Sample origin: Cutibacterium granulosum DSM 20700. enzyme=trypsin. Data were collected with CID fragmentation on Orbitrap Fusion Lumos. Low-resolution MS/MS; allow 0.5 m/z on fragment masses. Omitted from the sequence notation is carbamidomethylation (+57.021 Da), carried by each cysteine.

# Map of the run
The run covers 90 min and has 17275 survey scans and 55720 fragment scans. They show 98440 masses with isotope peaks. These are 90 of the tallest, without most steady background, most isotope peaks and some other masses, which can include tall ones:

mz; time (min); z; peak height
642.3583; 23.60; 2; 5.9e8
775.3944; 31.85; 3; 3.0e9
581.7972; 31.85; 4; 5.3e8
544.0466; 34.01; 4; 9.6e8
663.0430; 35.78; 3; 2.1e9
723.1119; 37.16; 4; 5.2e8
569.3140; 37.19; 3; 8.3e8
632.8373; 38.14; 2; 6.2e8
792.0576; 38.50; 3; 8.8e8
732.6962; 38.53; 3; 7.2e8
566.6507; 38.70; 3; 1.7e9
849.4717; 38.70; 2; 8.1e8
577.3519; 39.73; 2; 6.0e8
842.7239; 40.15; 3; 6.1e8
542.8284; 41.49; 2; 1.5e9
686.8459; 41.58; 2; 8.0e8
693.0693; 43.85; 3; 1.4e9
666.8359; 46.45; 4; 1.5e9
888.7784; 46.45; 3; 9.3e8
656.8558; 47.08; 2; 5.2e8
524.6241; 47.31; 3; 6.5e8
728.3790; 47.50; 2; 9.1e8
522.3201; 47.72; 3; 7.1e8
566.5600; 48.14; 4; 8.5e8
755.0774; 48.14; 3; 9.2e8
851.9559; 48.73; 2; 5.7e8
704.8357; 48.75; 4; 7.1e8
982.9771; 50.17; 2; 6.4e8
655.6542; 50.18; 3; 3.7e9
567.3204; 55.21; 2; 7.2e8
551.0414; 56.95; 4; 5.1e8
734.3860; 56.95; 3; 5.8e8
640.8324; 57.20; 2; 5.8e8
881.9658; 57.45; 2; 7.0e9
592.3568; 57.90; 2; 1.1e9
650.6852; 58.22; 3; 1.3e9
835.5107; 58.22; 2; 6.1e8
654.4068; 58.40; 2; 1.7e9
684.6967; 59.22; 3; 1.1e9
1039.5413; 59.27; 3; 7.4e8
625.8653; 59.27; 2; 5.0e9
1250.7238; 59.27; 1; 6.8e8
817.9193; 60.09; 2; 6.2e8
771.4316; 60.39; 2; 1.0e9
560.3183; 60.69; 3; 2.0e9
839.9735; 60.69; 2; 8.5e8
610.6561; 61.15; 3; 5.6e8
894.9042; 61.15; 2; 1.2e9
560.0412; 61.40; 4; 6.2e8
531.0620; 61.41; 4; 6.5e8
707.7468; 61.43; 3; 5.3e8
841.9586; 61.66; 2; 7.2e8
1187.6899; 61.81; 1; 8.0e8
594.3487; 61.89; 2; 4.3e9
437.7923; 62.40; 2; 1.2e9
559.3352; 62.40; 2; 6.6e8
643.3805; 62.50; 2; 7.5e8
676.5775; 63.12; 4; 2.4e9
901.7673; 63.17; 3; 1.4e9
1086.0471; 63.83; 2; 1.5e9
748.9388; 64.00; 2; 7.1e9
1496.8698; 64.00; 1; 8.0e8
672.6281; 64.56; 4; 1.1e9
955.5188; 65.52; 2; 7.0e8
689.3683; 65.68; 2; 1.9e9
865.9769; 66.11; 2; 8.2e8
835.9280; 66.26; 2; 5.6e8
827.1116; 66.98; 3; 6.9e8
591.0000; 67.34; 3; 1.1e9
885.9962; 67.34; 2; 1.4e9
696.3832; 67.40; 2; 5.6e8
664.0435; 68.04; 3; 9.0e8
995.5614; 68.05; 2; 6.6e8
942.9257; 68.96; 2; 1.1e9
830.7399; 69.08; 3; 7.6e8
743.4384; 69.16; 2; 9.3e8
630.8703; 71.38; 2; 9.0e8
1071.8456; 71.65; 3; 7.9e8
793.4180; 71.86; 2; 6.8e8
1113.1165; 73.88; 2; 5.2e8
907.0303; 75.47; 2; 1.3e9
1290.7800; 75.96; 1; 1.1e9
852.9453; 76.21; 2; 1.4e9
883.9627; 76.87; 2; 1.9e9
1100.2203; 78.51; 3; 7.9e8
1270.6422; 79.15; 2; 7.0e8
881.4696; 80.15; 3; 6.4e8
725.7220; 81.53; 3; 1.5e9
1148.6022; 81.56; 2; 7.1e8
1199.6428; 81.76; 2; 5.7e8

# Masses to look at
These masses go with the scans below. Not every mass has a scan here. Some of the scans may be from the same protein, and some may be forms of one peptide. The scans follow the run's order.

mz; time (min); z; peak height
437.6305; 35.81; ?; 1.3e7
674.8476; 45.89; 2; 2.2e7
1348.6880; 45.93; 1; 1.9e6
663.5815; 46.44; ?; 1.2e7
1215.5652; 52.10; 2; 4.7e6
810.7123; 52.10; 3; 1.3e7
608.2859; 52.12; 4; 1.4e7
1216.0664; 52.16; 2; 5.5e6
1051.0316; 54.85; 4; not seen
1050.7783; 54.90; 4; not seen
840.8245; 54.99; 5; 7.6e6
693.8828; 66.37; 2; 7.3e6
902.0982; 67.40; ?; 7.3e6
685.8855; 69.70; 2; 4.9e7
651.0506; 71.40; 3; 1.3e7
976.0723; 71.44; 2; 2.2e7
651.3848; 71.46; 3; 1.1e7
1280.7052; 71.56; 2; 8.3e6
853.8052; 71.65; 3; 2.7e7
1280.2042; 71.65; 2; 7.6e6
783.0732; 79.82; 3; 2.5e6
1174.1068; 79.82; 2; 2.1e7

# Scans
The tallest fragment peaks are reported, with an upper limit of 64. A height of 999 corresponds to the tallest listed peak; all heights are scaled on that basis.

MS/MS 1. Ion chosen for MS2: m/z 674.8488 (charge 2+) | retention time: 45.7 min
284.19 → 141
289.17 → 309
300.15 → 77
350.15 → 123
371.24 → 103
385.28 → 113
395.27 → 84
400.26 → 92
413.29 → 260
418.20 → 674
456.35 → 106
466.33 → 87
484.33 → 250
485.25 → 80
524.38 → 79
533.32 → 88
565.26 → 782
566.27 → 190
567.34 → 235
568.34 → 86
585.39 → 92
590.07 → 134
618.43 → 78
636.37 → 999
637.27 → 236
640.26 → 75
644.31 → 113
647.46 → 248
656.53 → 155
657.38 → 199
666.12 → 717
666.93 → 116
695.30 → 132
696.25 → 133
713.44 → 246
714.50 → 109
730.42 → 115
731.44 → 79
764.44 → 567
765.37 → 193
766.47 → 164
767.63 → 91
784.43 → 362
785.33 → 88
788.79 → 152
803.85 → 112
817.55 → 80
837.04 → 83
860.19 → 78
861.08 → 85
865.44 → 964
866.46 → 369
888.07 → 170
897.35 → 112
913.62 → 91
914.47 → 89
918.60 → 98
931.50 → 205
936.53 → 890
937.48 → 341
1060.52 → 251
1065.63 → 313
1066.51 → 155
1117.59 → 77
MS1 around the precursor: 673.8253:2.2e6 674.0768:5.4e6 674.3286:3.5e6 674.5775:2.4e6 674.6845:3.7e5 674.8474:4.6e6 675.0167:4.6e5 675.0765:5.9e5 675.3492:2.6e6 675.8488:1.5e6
Marked peaks: 636.37 (y6), 865.44 (y8), 936.53 (y9), 565.26 (y5), 666.12 (prec-H2O 2+), 418.20 (y4), 764.44 (y7), 866.46 (y8 isotope), 784.43 (b8), 937.48 (y9 isotope), 1065.63 (y10), 289.17 (y3), 413.29 (b4), 1060.52 (b10), 484.33 (b5), 713.44 (b7), 637.27 (y6 isotope), 567.34 (b6-H2O), 931.50 (b9), 765.37 (y7 isotope), 566.27 (y5 isotope), 1066.51 (y10 isotope), 284.19 (b3), 590.07 (y11 2+), 385.28 (a4), 714.50 (b7 isotope), 456.35 (a5), 585.39 (b6), 400.26 (y4-H2O), 785.33 (b8 isotope), 533.32 (y10 2+), 466.33 (b5-H2O), 568.34 (b6-H2O isotope), 395.27 (b4-H2O), 485.25 (b5 isotope), 524.38 (y10-H2O 2+), 1117.59 (b11)
Sequence: LGLEATQAFEGGR
Match confidence: confident

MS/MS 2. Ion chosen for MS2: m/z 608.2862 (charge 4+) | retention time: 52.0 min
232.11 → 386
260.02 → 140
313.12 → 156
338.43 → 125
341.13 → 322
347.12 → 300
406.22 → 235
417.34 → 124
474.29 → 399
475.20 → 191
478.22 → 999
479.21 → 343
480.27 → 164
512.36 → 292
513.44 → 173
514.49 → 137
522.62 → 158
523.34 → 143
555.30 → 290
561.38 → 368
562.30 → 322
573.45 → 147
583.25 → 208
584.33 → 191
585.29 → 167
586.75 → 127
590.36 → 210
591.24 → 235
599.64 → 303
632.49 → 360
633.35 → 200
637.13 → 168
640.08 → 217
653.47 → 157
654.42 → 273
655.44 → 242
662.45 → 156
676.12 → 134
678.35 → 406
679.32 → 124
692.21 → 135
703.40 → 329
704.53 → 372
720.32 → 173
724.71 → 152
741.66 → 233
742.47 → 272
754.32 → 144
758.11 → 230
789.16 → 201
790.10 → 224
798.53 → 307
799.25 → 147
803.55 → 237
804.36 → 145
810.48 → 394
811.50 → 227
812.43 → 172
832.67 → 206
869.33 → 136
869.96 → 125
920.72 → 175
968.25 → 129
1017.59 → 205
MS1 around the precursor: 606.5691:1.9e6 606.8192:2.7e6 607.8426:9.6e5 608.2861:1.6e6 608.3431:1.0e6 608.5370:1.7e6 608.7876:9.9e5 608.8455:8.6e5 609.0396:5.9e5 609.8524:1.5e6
Marked peaks: 478.22 (y4), 678.35 (y6), 232.11 (y2), 479.21 (y4 isotope), 341.13 (b4-H2O), 347.12 (y3), 591.24 (y5), 920.72 (b18 2+), 260.02 (b3), 869.33 (y16 2+), 679.32 (y6 isotope)
Sequence: TGTVSFTVDGVHPHDAMSIMDGR
Match confidence: confident

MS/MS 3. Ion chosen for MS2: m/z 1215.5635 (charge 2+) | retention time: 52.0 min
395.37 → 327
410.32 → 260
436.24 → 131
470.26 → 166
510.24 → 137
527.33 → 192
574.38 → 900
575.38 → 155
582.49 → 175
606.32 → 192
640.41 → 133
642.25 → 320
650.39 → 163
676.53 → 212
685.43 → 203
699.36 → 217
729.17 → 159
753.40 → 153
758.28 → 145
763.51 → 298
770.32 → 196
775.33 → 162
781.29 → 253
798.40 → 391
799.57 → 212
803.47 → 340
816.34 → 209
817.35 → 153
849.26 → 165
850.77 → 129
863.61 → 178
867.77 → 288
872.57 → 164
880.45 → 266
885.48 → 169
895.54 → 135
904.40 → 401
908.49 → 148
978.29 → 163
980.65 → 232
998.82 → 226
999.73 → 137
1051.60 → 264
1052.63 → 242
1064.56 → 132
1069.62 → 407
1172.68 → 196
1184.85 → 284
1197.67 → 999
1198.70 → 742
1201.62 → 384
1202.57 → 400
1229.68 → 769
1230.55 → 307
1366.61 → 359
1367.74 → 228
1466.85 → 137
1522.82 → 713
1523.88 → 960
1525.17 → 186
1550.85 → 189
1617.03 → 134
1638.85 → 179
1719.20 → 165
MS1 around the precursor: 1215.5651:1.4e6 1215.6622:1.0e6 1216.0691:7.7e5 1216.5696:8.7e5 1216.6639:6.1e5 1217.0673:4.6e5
Marked peaks: 1229.68 (y11), 1522.82 (y14), 1201.62 (b12), 1366.61 (y12), 1230.55 (y11 isotope), 880.45 (y8), 1367.74 (y12 isotope), 1550.85 (b15), 908.49 (b9), 1064.56 (b11)
Sequence: TGTVSFTVDGVHPHDAMSIMDGR
Match confidence: tentative

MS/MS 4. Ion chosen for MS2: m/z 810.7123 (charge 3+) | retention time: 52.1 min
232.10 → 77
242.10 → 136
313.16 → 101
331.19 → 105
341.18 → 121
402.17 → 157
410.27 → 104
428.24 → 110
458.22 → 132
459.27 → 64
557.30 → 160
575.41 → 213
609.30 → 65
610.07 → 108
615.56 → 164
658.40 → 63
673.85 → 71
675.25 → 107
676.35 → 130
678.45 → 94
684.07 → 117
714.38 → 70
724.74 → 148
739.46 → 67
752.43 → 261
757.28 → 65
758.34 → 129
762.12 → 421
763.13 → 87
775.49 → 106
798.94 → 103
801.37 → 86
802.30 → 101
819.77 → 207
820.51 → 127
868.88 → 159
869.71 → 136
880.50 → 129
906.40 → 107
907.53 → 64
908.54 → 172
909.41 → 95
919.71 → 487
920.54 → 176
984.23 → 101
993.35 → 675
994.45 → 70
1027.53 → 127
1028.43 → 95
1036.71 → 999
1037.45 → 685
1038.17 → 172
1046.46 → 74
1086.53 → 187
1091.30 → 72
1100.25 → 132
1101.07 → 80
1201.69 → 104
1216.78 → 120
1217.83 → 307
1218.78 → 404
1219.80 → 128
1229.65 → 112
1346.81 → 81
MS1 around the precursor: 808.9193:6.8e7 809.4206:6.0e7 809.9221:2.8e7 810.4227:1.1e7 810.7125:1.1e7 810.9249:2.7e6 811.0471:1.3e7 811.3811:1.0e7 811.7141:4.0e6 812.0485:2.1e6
Marked peaks: 1036.71 (y19 2+), 993.35 (y18 2+), 919.71 (y17 2+), 762.12 (y14 2+), 819.77 (y15 2+), 908.54 (b9), 615.56 (y11 2+), 868.88 (y16 2+), 242.10 (b3-H2O), 1100.25 (b21 2+), 676.35 (b7-H2O), 758.34 (y21 3+), 880.50 (y8), 341.18 (b4-H2O), 684.07 (y12 2+), 1229.65 (y11), 428.24 (b5-H2O), 775.49 (b8-H2O), 1201.69 (b12), 909.41 (b9 isotope), 678.45 (y6), 1046.46 (b11-H2O)
Sequence: TGTVSFTVDGVHPHDAMSIMDGR
Match confidence: confident

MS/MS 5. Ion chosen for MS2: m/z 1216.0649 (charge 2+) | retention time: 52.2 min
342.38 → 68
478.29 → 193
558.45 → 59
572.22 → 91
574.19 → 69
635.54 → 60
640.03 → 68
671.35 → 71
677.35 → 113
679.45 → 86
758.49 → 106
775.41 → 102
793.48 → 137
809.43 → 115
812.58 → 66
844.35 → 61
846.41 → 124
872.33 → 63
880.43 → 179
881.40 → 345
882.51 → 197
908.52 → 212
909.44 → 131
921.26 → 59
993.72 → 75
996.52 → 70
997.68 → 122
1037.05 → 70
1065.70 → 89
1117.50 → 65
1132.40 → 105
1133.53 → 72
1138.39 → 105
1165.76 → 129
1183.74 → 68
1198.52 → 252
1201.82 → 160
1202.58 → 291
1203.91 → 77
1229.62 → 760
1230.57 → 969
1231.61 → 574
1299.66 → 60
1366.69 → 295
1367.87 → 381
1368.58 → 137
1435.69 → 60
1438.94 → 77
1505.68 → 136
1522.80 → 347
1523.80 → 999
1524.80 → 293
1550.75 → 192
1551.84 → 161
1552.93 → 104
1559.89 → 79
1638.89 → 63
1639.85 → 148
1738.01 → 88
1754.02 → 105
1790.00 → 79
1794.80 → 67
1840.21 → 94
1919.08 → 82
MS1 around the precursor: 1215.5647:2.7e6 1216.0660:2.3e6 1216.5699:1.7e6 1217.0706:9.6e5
Marked peaks: 1229.62 (y11), 1522.80 (y14), 1366.69 (y12), 908.52 (b9), 478.29 (y4), 1550.75 (b15), 880.43 (y8), 1551.84 (b15 isotope), 793.48 (b8), 1505.68 (y14-NH3), 909.44 (b9 isotope), 809.43 (y7), 677.35 (b7-NH3), 1132.40 (y10), 775.41 (b8-H2O), 1133.53 (y10 isotope), 1183.74 (b12-H2O), 1435.69 (b14)
Sequence: TGTVSFTVDGVHPHDAMSIMDGR with an M+1 precursor
Match confidence: fairly confident

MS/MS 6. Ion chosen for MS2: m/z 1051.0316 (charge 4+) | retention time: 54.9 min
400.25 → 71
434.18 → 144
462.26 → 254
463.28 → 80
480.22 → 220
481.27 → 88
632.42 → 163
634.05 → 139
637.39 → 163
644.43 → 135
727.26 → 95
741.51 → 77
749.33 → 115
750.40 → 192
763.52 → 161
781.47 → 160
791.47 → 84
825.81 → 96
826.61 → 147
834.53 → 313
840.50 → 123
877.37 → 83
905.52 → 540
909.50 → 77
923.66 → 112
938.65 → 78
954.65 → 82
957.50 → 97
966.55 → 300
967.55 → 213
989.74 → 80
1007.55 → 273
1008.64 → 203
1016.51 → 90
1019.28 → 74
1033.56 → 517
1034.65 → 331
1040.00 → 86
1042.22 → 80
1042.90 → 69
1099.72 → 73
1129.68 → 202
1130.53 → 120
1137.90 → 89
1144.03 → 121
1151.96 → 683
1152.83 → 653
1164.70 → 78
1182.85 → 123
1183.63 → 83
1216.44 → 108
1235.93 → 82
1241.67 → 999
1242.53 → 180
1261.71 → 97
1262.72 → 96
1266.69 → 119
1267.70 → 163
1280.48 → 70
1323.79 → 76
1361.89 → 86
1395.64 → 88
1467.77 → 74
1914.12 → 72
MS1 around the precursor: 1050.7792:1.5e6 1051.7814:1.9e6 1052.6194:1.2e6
Marked peaks: 1151.96 (y21 2+), 966.55 (y9), 462.26 (b5-H2O), 480.22 (b5), 967.55 (y9 isotope), 1129.68 (y10), 763.52 (y7-H2O or a8), 781.47 (y7), 634.05 (y11 2+), 644.43 (y6), 1130.53 (y10 isotope), 1266.69 (y11), 1395.64 (y12), 481.27 (b5 isotope), 791.47 (b8), 954.65 (b9 or y26 3+), 989.74 (y18 2+ or b19-H2O 2+), 463.28 (b5-H2O isotope), 1164.70 (b11-H2O), 909.50 (y8), 1467.77 (b28 2+)
Sequence: EVGGHPLTYLDSANTSQKPQVVIDAIAEHYGQHNANVAR with an M+1 precursor
Match confidence: leaning

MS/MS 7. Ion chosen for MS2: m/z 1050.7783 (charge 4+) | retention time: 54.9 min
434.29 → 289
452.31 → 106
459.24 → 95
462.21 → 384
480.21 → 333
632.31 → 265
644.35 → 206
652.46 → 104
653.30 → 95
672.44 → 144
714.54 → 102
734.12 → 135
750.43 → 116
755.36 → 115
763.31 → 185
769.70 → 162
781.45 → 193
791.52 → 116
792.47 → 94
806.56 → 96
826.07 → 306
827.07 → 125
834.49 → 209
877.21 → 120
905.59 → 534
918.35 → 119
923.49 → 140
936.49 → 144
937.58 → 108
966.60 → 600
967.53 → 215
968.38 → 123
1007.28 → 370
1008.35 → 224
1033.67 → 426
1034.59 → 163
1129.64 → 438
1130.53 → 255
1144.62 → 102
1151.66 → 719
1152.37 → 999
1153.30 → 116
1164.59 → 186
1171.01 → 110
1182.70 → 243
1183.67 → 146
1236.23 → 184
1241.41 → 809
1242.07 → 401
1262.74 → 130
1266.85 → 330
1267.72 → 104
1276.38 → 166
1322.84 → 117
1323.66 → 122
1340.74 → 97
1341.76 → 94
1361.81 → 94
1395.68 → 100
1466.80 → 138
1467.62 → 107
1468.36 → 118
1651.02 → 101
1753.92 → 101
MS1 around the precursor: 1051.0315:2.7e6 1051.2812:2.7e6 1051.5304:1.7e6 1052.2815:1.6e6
Marked peaks: 1241.41 (y34 3+), 1151.66 (y21 2+), 966.60 (y9), 1129.64 (y10), 462.21 (b5-H2O), 1007.28 (y28 3+), 480.21 (b5), 1266.85 (y11 or b24-H2O 2+), 826.07 (y15 2+), 1130.53 (y10 isotope), 1182.70 (b11), 967.53 (y9 isotope), 644.35 (y6), 781.45 (y7), 1164.59 (b11-H2O), 1183.67 (b11 isotope), 672.44 (b7-H2O), 1466.80 (y13), 734.12 (y13 2+), 1323.66 (y24 2+ or b13-NH3), 791.52 (b8), 1171.01 (y32 3+), 1467.62 (y13 isotope), 452.31 (a5), 1753.92 (b17-NH3), 1651.02 (y15), 1395.68 (y12), 1340.74 (b13), 459.24 (y4), 1341.76 (b13 isotope)
Sequence: EVGGHPLTYLDSANTSQKPQVVIDAIAEHYGQHNANVAR
Match confidence: fairly confident

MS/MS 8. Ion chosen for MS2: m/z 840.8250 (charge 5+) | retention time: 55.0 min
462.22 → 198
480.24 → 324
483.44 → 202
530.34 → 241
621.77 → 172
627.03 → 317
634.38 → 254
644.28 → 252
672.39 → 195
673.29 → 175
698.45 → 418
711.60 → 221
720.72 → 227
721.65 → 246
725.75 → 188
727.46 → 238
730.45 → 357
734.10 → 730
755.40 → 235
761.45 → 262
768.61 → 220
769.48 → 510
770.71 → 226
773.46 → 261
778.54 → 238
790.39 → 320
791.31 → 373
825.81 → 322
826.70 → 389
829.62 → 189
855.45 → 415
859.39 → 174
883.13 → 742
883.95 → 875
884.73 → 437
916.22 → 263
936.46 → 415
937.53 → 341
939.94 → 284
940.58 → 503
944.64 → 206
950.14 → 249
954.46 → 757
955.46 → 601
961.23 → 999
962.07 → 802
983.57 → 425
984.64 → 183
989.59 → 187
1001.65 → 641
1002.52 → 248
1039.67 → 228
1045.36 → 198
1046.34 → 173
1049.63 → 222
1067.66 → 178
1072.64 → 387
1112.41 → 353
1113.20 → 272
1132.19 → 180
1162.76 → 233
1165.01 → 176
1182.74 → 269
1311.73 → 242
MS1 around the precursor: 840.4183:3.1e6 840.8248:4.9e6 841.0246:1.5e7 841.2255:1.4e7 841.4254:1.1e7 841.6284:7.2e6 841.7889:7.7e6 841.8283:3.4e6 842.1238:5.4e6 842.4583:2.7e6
The same neutral mass as scan 7, at another charge and at about the same time. The peaks in common include that scan's b5, b8, b11, y6 and y13 2+.
Marked peaks: 954.46 (b9), 734.10 (y13 2+), 698.45 (y12 2+), 791.31 (b8), 1112.41 (b21 2+), 480.24 (b5), 790.39 (y14 2+), 939.94 (y17 2+), 1182.74 (b11), 773.46 (b8-H2O), 644.28 (y6), 950.14 (b18 2+), 530.34 (y5), 778.54 (b15 2+), 1049.63 (b10-H2O), 1045.36 (y29 3+), 462.22 (b5-H2O), 672.39 (b7-H2O), 989.59 (y18 2+ or b19-H2O 2+), 1067.66 (b10)
Sequence: EVGGHPLTYLDSANTSQKPQVVIDAIAEHYGQHNANVAR
Match confidence: fairly confident

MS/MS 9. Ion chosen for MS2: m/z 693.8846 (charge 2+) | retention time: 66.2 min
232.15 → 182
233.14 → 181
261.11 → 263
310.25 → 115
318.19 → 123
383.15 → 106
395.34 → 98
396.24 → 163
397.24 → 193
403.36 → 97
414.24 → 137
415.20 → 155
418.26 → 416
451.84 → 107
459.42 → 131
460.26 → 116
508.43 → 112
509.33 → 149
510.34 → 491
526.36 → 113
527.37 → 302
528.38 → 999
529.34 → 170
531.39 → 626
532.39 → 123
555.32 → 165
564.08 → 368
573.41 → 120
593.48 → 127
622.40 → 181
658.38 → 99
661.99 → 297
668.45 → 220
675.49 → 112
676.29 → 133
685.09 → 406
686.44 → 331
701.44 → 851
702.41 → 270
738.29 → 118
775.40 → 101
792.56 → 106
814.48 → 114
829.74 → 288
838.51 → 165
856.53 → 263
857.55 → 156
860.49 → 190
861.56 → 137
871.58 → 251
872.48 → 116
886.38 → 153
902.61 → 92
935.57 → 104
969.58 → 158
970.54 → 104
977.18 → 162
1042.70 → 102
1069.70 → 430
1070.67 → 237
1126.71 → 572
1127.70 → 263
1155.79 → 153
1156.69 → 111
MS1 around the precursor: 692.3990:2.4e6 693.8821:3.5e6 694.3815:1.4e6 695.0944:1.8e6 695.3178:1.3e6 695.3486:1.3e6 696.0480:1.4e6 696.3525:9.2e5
Marked peaks: 701.44 (y6), 531.39 (y4), 1126.71 (y11), 1069.70 (y10), 418.26 (y3), 685.09 (prec-H2O 2+), 564.08 (y11 2+), 686.44 (b7), 702.41 (y6 isotope), 1127.70 (y11 isotope), 856.53 (b9), 261.11 (b2), 871.58 (y8), 1070.67 (y10 isotope), 668.45 (b7-H2O), 397.24 (b4-H2O), 232.15 (y2), 555.32 (b6-H2O), 838.51 (b9-H2O), 969.58 (b10), 857.55 (b9 isotope), 415.20 (b4), 1155.79 (b11), 318.19 (b3), 532.39 (y4 isotope), 573.41 (b6), 872.48 (y8 isotope), 814.48 (y7), 1156.69 (b11 isotope), 970.54 (b10 isotope), 658.38 (a7)
Sequence: M(ox)LGPTGIGILWGR
Match confidence: confident

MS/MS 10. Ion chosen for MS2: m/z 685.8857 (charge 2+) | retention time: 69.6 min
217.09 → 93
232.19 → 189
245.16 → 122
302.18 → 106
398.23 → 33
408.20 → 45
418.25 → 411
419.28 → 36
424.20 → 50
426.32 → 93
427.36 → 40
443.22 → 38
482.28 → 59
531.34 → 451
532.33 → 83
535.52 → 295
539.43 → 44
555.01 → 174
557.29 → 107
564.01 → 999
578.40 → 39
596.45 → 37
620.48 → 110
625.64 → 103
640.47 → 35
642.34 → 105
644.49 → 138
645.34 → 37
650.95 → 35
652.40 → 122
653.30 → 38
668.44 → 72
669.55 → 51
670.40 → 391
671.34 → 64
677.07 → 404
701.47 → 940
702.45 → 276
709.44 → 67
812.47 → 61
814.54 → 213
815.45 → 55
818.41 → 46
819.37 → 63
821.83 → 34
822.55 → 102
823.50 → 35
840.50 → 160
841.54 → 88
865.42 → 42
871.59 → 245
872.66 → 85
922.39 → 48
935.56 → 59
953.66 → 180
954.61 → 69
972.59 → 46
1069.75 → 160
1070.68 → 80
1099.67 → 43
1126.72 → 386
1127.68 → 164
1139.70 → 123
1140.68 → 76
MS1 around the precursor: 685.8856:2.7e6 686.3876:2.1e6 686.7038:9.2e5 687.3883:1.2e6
Against scan 9, this peptide measures about 16.00 Da lighter. Recurring here: scan 9's y3, y4, y6, y7, y8, y10, y11 and y11 2+. Moved by the same mass: scan 9's b2 to 245.16, b3 to 302.18, b6 to 557.29, b7 to 670.40, b9 to 840.50.
Marked peaks: 564.01 (y11 2+), 701.47 (y6), 531.34 (y4), 418.25 (y3), 677.07 (prec-H2O 2+), 670.40 (b7), 1126.72 (y11), 535.52 (y10 2+), 702.45 (y6 isotope), 871.59 (y8), 814.54 (y7), 232.19 (y2), 953.66 (b10), 555.01 (y11-H2O 2+), 1127.68 (y11 isotope), 840.50 (b9), 1069.75 (y10), 644.49 (y5), 1139.70 (b11), 245.16 (b2), 652.40 (b7-H2O), 620.48 (y12 2+), 557.29 (b6), 302.18 (b3), 822.55 (b9-H2O), 217.09 (a2), 841.54 (b9 isotope), 872.66 (y8 isotope), 532.33 (y4 isotope), 1070.68 (y10 isotope), 1140.68 (b11 isotope), 709.44 (b8-H2O), 671.34 (b7 isotope), 812.47 (a9), 935.56 (b10-H2O), 482.28 (b5-H2O), 815.45 (y7 isotope), 972.59 (y9), 539.43 (b6-H2O), 653.30 (b7-H2O isotope), 645.34 (y5 isotope), 419.28 (y3 isotope)
Sequence: MLGPTGIGILWGR
Match confidence: confident

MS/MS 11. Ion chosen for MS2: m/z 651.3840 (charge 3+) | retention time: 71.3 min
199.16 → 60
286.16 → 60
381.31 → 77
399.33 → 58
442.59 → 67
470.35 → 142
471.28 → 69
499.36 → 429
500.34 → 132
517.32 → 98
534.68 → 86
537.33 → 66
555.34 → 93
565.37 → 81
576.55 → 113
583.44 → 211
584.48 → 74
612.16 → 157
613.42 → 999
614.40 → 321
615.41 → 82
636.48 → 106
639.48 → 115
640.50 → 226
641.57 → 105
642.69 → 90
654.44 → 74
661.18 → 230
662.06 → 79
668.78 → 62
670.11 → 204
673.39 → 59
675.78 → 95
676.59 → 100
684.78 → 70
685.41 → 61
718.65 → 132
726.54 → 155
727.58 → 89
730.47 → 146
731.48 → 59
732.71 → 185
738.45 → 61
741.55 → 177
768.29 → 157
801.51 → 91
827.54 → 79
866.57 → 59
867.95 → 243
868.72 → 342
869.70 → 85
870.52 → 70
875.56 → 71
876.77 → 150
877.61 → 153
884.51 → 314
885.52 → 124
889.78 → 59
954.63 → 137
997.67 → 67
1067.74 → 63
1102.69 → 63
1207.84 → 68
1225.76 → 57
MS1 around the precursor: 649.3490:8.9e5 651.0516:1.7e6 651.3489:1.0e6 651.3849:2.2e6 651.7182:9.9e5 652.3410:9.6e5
Marked peaks: 613.42 (y5), 499.36 (y4), 614.40 (y5 isotope), 884.51 (y8), 661.18 (b14-H2O 2+), 640.50 (y12-H2O 2+), 583.44 (b6), 670.11 (b14 2+), 732.71 (y14-H2O 2+), 741.55 (b8), 726.54 (y6), 470.35 (b5), 954.63 (b10), 500.34 (y4 isotope), 885.52 (y8 isotope), 636.48 (b7-H2O), 727.58 (y6 isotope), 534.68 (b11 2+), 565.37 (b6-H2O), 827.54 (y7), 381.31 (b4-H2O), 654.44 (b7), 584.48 (b6 isotope), 1207.84 (b13-H2O), 997.67 (y9), 1067.74 (b11), 199.16 (b2), 866.57 (y8-H2O), 399.33 (b4), 1225.76 (b13)
Sequence: VVSLALASNVLGTINPVQR with an M+1 precursor
Match confidence: confident

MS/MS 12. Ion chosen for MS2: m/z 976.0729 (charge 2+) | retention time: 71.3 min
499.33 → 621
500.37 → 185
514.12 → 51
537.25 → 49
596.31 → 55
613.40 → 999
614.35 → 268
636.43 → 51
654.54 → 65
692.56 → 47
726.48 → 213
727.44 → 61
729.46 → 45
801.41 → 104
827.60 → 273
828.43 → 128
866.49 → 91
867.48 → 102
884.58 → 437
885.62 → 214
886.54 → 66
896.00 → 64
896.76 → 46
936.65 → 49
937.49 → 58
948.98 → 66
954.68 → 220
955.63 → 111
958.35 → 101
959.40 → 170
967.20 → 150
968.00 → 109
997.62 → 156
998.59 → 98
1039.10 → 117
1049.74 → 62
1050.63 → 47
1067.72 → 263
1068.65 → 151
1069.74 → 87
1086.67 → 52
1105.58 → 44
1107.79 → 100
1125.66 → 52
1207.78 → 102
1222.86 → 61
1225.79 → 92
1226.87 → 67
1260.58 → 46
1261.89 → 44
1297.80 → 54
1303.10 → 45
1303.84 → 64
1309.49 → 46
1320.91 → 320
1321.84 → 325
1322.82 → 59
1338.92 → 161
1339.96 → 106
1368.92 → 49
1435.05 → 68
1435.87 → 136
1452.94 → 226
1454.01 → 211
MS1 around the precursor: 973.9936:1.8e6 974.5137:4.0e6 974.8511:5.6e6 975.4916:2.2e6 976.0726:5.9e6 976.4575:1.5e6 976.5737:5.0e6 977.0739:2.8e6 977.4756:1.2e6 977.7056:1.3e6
Marked peaks: 613.40 (y5), 499.33 (y4), 884.58 (y8), 1321.84 (b14-NH3), 1320.91 (b14-H2O), 827.60 (y7), 614.35 (y5 isotope), 1067.72 (b11), 1452.94 (b15), 954.68 (b10), 885.62 (y8 isotope), 726.48 (y6), 1454.01 (b15 isotope), 500.37 (y4 isotope), 1338.92 (b14), 997.62 (y9), 1068.65 (b11 isotope), 967.20 (prec-H2O 2+), 1435.87 (b15-NH3), 828.43 (y7 isotope), 955.63 (b10 isotope), 1339.96 (b14 isotope), 1207.78 (b13-H2O), 867.48 (y8-NH3), 1107.79 (b12-NH3), 998.59 (y9 isotope), 1225.79 (b13), 866.49 (y8-H2O), 1435.05 (b15-H2O), 1226.87 (b13 isotope), 654.54 (b7), 1049.74 (b11-H2O), 727.44 (y6 isotope), 1322.82 (b14-NH3 isotope), 596.31 (y5-NH3), 1297.80 (y12), 636.43 (b7-H2O), 936.65 (b10-H2O), 1368.92 (y13)
Sequence: VVSLALASNVLGTINPVQR
Match confidence: fairly confident

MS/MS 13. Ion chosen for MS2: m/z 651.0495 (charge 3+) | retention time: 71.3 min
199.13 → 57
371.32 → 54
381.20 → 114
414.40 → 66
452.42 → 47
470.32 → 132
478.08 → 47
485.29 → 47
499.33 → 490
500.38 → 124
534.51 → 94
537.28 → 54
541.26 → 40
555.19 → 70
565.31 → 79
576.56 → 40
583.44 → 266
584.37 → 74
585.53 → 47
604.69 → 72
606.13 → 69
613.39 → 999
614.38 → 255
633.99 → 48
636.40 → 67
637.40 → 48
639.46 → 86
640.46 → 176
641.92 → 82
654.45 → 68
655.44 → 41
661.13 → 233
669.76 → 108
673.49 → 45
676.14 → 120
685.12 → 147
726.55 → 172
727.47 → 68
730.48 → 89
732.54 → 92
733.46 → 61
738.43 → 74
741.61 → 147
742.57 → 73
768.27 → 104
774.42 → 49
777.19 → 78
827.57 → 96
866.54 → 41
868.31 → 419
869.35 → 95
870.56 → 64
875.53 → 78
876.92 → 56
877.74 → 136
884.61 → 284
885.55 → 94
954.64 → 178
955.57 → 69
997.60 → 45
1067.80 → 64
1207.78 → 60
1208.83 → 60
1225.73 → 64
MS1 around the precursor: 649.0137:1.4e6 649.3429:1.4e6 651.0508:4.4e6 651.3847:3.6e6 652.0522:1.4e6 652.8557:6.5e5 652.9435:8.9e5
Same neutral mass as scan 12, at another charge and at about the same time. The peaks in common include that scan's b11, b13, y4, y5, y6, y7, y8 and y9.
Marked peaks: 613.39 (y5), 499.33 (y4), 868.31 (y17-H2O 2+), 884.61 (y8), 583.44 (b6), 614.38 (y5 isotope), 661.13 (b14-H2O 2+), 954.64 (b10), 640.46 (y12-H2O 2+), 726.55 (y6), 741.61 (y14 2+ or b8), 685.12 (y13 2+), 470.32 (b5), 500.38 (y4 isotope), 676.14 (y13-H2O 2+), 827.57 (y7), 534.51 (b11 2+), 885.55 (y8 isotope), 732.54 (y14-H2O 2+), 777.19 (y15 2+), 584.37 (b6 isotope), 606.13 (y11 2+), 955.57 (b10 isotope), 727.47 (y6 isotope), 654.45 (b7), 636.40 (b7-H2O), 414.40 (y7 2+), 1067.80 (b11), 1225.73 (b13), 1207.78 (b13-H2O), 199.13 (b2), 452.42 (b5-H2O), 478.08 (b10 2+), 997.60 (y9), 866.54 (y8-H2O)
Sequence: VVSLALASNVLGTINPVQR
Match confidence: confident

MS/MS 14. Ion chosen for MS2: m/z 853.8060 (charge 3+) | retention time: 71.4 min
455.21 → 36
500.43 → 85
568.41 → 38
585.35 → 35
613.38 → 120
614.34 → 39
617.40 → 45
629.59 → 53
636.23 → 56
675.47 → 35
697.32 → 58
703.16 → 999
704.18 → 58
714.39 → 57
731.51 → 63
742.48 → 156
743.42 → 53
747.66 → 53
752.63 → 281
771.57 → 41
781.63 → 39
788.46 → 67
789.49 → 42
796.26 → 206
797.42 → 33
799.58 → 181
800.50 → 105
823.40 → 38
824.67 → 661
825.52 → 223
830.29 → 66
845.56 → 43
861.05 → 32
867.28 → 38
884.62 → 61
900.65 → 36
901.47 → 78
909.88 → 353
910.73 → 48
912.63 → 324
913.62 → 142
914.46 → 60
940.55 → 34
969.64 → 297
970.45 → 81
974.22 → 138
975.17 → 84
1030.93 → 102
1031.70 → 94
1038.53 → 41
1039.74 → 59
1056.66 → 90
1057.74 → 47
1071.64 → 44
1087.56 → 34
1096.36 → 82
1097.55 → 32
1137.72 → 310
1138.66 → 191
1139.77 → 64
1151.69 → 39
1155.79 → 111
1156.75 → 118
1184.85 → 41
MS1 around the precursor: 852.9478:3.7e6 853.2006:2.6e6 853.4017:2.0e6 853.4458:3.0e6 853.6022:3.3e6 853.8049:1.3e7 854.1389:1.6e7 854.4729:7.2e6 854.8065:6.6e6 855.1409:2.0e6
Marked peaks: 703.16 (y14 2+), 824.67 (y17 2+), 909.88 (y19 2+), 912.63 (b9), 1137.72 (b12-H2O), 969.64 (b10), 752.63 (y15 2+), 796.26 (y16 2+), 1138.66 (b12-H2O isotope), 799.58 (b8), 742.48 (b7), 913.62 (b9 isotope), 974.22 (y20 2+), 613.38 (b6), 1155.79 (b12), 800.50 (b8 isotope), 1030.93 (y21 2+), 1056.66 (b11), 500.43 (b5), 1096.36 (y22 2+), 970.45 (b10 isotope), 901.47 (y9), 788.46 (y8), 731.51 (y7), 743.42 (b7 isotope), 1057.74 (b11 isotope), 617.40 (y6-NH3), 1071.64 (b22 2+), 789.49 (y8 isotope), 614.34 (b6 isotope), 1151.69 (y11)
Sequence: LAALMLEGLGSVPGVHILGPTDATAR
Match confidence: confident

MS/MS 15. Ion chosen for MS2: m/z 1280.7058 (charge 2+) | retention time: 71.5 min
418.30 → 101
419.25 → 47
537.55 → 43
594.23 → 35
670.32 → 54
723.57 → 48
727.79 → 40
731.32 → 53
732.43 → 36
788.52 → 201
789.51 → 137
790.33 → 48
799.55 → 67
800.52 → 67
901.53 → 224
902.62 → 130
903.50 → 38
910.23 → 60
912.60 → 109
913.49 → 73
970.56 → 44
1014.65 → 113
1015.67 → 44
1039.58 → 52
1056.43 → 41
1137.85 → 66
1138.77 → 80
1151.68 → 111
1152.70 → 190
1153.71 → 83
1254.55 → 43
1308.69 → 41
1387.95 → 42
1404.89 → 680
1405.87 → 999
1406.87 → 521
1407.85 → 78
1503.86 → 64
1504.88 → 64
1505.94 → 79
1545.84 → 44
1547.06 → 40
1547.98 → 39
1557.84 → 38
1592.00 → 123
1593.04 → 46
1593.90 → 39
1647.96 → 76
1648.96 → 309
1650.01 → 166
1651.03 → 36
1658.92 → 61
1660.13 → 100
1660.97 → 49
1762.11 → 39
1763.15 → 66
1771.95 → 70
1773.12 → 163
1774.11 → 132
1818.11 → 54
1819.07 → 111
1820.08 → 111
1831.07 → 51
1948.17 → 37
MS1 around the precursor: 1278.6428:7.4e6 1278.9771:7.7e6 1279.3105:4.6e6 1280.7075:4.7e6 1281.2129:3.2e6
Marked peaks: 1404.89 (y14), 901.53 (y9), 788.52 (y8), 1152.70 (y23 2+), 902.62 (y9 isotope), 1014.65 (y10), 1151.68 (y11), 912.60 (b9), 418.30 (y4), 1647.96 (y17), 913.49 (b9 isotope), 1771.95 (b18), 799.55 (b8), 1137.85 (b12-H2O), 1504.88 (y15 isotope), 1503.86 (y15), 1658.92 (b17), 1818.11 (y19), 731.32 (y7), 1039.58 (b11-NH3), 1015.67 (y10 isotope), 1545.84 (b16), 1387.95 (y14-NH3)
Sequence: LAALMLEGLGSVPGVHILGPTDATAR with an M+1 precursor
Match confidence: fairly confident

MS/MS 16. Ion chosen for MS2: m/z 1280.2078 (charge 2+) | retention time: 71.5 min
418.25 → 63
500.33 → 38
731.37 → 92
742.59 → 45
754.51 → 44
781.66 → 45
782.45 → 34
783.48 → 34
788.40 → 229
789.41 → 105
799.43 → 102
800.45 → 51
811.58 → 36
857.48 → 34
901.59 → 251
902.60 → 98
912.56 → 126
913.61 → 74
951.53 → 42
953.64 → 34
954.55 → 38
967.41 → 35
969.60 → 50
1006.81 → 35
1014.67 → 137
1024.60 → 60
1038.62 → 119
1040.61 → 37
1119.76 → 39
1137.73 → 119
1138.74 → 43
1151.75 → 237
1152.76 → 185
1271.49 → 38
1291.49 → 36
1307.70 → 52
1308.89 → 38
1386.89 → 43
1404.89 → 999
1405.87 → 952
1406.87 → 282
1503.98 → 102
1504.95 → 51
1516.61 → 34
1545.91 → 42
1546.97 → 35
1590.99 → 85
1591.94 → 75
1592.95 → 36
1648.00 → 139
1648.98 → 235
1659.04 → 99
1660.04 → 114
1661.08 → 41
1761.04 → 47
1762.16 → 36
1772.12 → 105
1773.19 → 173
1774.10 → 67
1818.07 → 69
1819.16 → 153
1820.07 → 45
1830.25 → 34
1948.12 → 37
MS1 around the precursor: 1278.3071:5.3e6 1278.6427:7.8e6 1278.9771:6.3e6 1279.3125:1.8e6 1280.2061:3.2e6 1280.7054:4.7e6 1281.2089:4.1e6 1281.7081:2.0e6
The same neutral mass as scan 14, at another charge and at about the same time. Shared peaks include scan 14's b7, b8, b9, b10, y7, y8, y9 and y11.
Marked peaks: 1404.89 (y14), 1405.87 (y14 isotope), 901.59 (y9), 1151.75 (y11), 788.40 (y8), 1648.00 (y17), 1014.67 (y10), 912.56 (b9), 1137.73 (b12-H2O), 1038.62 (b11-H2O), 1660.04 (b17 isotope), 1772.12 (b18), 789.41 (y8 isotope), 1503.98 (y15), 799.43 (b8), 1659.04 (b17), 902.60 (y9 isotope), 731.37 (y7), 1590.99 (y16), 1591.94 (y16 isotope), 913.61 (b9 isotope), 1818.07 (y19), 418.25 (y4), 1307.70 (y13), 800.45 (b8 isotope), 1504.95 (y15 isotope), 969.60 (b10), 1761.04 (y18), 781.66 (b8-H2O), 742.59 (b7), 1386.89 (y14-H2O), 1545.91 (b16), 951.53 (b10-H2O), 1308.89 (y13 isotope), 500.33 (b5), 1271.49 (prec-H2O 2+), 1762.16 (y18 isotope), 1546.97 (b16 isotope)
Sequence: LAALMLEGLGSVPGVHILGPTDATAR
Match confidence: confident

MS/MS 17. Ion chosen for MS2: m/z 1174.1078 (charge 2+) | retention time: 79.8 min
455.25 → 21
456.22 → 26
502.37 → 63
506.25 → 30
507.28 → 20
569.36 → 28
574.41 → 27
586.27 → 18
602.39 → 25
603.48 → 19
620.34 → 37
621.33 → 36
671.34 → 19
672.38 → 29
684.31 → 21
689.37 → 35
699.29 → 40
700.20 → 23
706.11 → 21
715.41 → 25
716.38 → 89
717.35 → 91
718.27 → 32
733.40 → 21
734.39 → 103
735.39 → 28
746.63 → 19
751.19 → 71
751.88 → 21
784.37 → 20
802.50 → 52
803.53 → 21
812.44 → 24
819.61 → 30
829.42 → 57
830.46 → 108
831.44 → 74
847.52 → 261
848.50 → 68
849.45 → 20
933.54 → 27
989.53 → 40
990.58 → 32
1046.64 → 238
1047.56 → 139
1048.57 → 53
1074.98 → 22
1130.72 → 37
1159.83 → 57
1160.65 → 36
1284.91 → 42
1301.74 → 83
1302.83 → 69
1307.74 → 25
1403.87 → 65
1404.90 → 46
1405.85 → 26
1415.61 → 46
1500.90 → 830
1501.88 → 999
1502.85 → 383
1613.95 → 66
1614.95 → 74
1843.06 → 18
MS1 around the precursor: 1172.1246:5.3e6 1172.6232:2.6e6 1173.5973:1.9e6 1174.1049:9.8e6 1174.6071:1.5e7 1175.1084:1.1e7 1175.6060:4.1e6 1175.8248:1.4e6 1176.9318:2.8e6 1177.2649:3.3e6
Marked peaks: 1500.90 (y14), 847.52 (b7), 1046.64 (y10), 1047.56 (y10 isotope), 830.46 (b7-NH3), 734.39 (b6), 717.35 (b6-NH3), 716.38 (b6-H2O), 1301.74 (b11), 1614.95 (y15 isotope), 831.44 (b7-NH3 isotope), 751.19 (y14 2+), 1302.83 (b11 isotope), 848.50 (b7 isotope), 1613.95 (y15), 1403.87 (y13), 502.37 (y4), 1159.83 (y11), 829.42 (b7-H2O), 1404.90 (y13 isotope), 989.53 (y9), 718.27 (b6-NH3 isotope), 990.58 (y9 isotope), 819.61 (a7), 735.39 (b6 isotope), 602.39 (b5-NH3), 746.63 (y6), 1843.06 (y17)
Sequence: YDLLNDLPPFLGGGEMIEVVR
Match confidence: confident

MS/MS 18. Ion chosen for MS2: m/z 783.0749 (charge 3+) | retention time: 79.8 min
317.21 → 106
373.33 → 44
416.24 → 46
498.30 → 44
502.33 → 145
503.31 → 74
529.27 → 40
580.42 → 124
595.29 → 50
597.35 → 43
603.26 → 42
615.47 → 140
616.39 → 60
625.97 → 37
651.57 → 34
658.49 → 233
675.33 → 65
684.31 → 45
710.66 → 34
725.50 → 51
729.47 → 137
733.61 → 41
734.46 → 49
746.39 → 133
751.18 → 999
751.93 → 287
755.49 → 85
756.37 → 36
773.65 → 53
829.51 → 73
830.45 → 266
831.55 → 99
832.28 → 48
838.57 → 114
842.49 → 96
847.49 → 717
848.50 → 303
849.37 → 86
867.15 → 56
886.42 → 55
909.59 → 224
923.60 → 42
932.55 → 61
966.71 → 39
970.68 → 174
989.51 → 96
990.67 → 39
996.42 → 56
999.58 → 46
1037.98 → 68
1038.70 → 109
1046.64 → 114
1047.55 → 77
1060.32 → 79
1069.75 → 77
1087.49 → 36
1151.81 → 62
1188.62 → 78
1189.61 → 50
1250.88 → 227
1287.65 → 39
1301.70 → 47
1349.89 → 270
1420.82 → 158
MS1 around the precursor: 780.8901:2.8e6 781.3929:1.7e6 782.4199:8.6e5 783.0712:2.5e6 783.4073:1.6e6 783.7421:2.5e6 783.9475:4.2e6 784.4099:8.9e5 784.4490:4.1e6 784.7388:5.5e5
Same neutral mass as scan 17, in a different charge state and at about the same time. The peaks in common include that scan's b6, b7, b11, y4, y6, y9, y10 and y14 2+.
Marked peaks: 751.18 (y14 2+), 847.49 (b7), 848.50 (b7 isotope), 830.45 (b7-NH3), 502.33 (y4), 615.47 (y5), 729.47 (y6-NH3), 746.39 (y6), 580.42 (y11 2+), 1046.64 (y10), 831.55 (b7-NH3 isotope), 989.51 (y9), 1188.62 (b10), 1047.55 (y10 isotope), 829.51 (b7-H2O), 932.55 (y8), 616.39 (y5 isotope), 867.15 (b16 2+), 1189.61 (b10 isotope), 734.46 (b6), 1301.70 (b11), 373.33 (y3), 597.35 (y5-H2O), 923.60 (b17 2+), 990.67 (y9 isotope), 651.57 (b11 2+)
Sequence: YDLLNDLPPFLGGGEMIEVVR
Match confidence: confident

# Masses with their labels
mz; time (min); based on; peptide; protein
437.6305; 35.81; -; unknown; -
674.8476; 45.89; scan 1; LGLEATQAFEGGR; cysteine desulfurase (A0A9X5LUJ4)
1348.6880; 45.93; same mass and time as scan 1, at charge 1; LGLEATQAFEGGR; cysteine desulfurase (A0A9X5LUJ4)
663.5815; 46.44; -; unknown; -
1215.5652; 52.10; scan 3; TGTVSFTVDGVHPHDAMSIMDGR (uncertain); cysteine desulfurase (A0A9X5LUJ4), if the peptide is right
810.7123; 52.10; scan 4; TGTVSFTVDGVHPHDAMSIMDGR; cysteine desulfurase (A0A9X5LUJ4)
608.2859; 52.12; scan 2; TGTVSFTVDGVHPHDAMSIMDGR; cysteine desulfurase (A0A9X5LUJ4)
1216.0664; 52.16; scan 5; TGTVSFTVDGVHPHDAMSIMDGR with an M+1 precursor; cysteine desulfurase (A0A9X5LUJ4)
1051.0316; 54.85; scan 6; EVGGHPLTYLDSANTSQKPQVVIDAIAEHYGQHNANVAR with an M+1 precursor (uncertain); cysteine desulfurase (A0A9X5LUJ4), if the peptide is right
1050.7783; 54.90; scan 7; EVGGHPLTYLDSANTSQKPQVVIDAIAEHYGQHNANVAR; cysteine desulfurase (A0A9X5LUJ4)
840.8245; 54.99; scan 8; EVGGHPLTYLDSANTSQKPQVVIDAIAEHYGQHNANVAR; cysteine desulfurase (A0A9X5LUJ4)
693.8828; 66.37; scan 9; M(ox)LGPTGIGILWGR; cysteine desulfurase (A0A9X5LUJ4)
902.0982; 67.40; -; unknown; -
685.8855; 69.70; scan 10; MLGPTGIGILWGR; cysteine desulfurase (A0A9X5LUJ4)
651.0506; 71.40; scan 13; VVSLALASNVLGTINPVQR; cysteine desulfurase (A0A9X5LUJ4)
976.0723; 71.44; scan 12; VVSLALASNVLGTINPVQR; cysteine desulfurase (A0A9X5LUJ4)
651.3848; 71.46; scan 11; VVSLALASNVLGTINPVQR with an M+1 precursor; cysteine desulfurase (A0A9X5LUJ4)
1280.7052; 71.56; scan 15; LAALMLEGLGSVPGVHILGPTDATAR with an M+1 precursor; cysteine desulfurase (A0A9X5LUJ4)
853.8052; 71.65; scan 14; LAALMLEGLGSVPGVHILGPTDATAR; cysteine desulfurase (A0A9X5LUJ4)
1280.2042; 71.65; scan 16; LAALMLEGLGSVPGVHILGPTDATAR; cysteine desulfurase (A0A9X5LUJ4)
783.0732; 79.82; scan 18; YDLLNDLPPFLGGGEMIEVVR; cysteine desulfurase (A0A9X5LUJ4)
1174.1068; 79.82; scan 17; YDLLNDLPPFLGGGEMIEVVR; cysteine desulfurase (A0A9X5LUJ4)

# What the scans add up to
- Scans 1, 2, 4, 5, 7, 8, 9, 10, 11, 12, 13, 14, 15, 16, 17 and 18: 7 peptides of cysteine desulfurase (L860_05230, A0A9X5LUJ4). These scans cover residues 11-49, 54-66, 161-179, 221-254 and 302-350 of its 407 residues. Scans 3 and 6 may belong here too.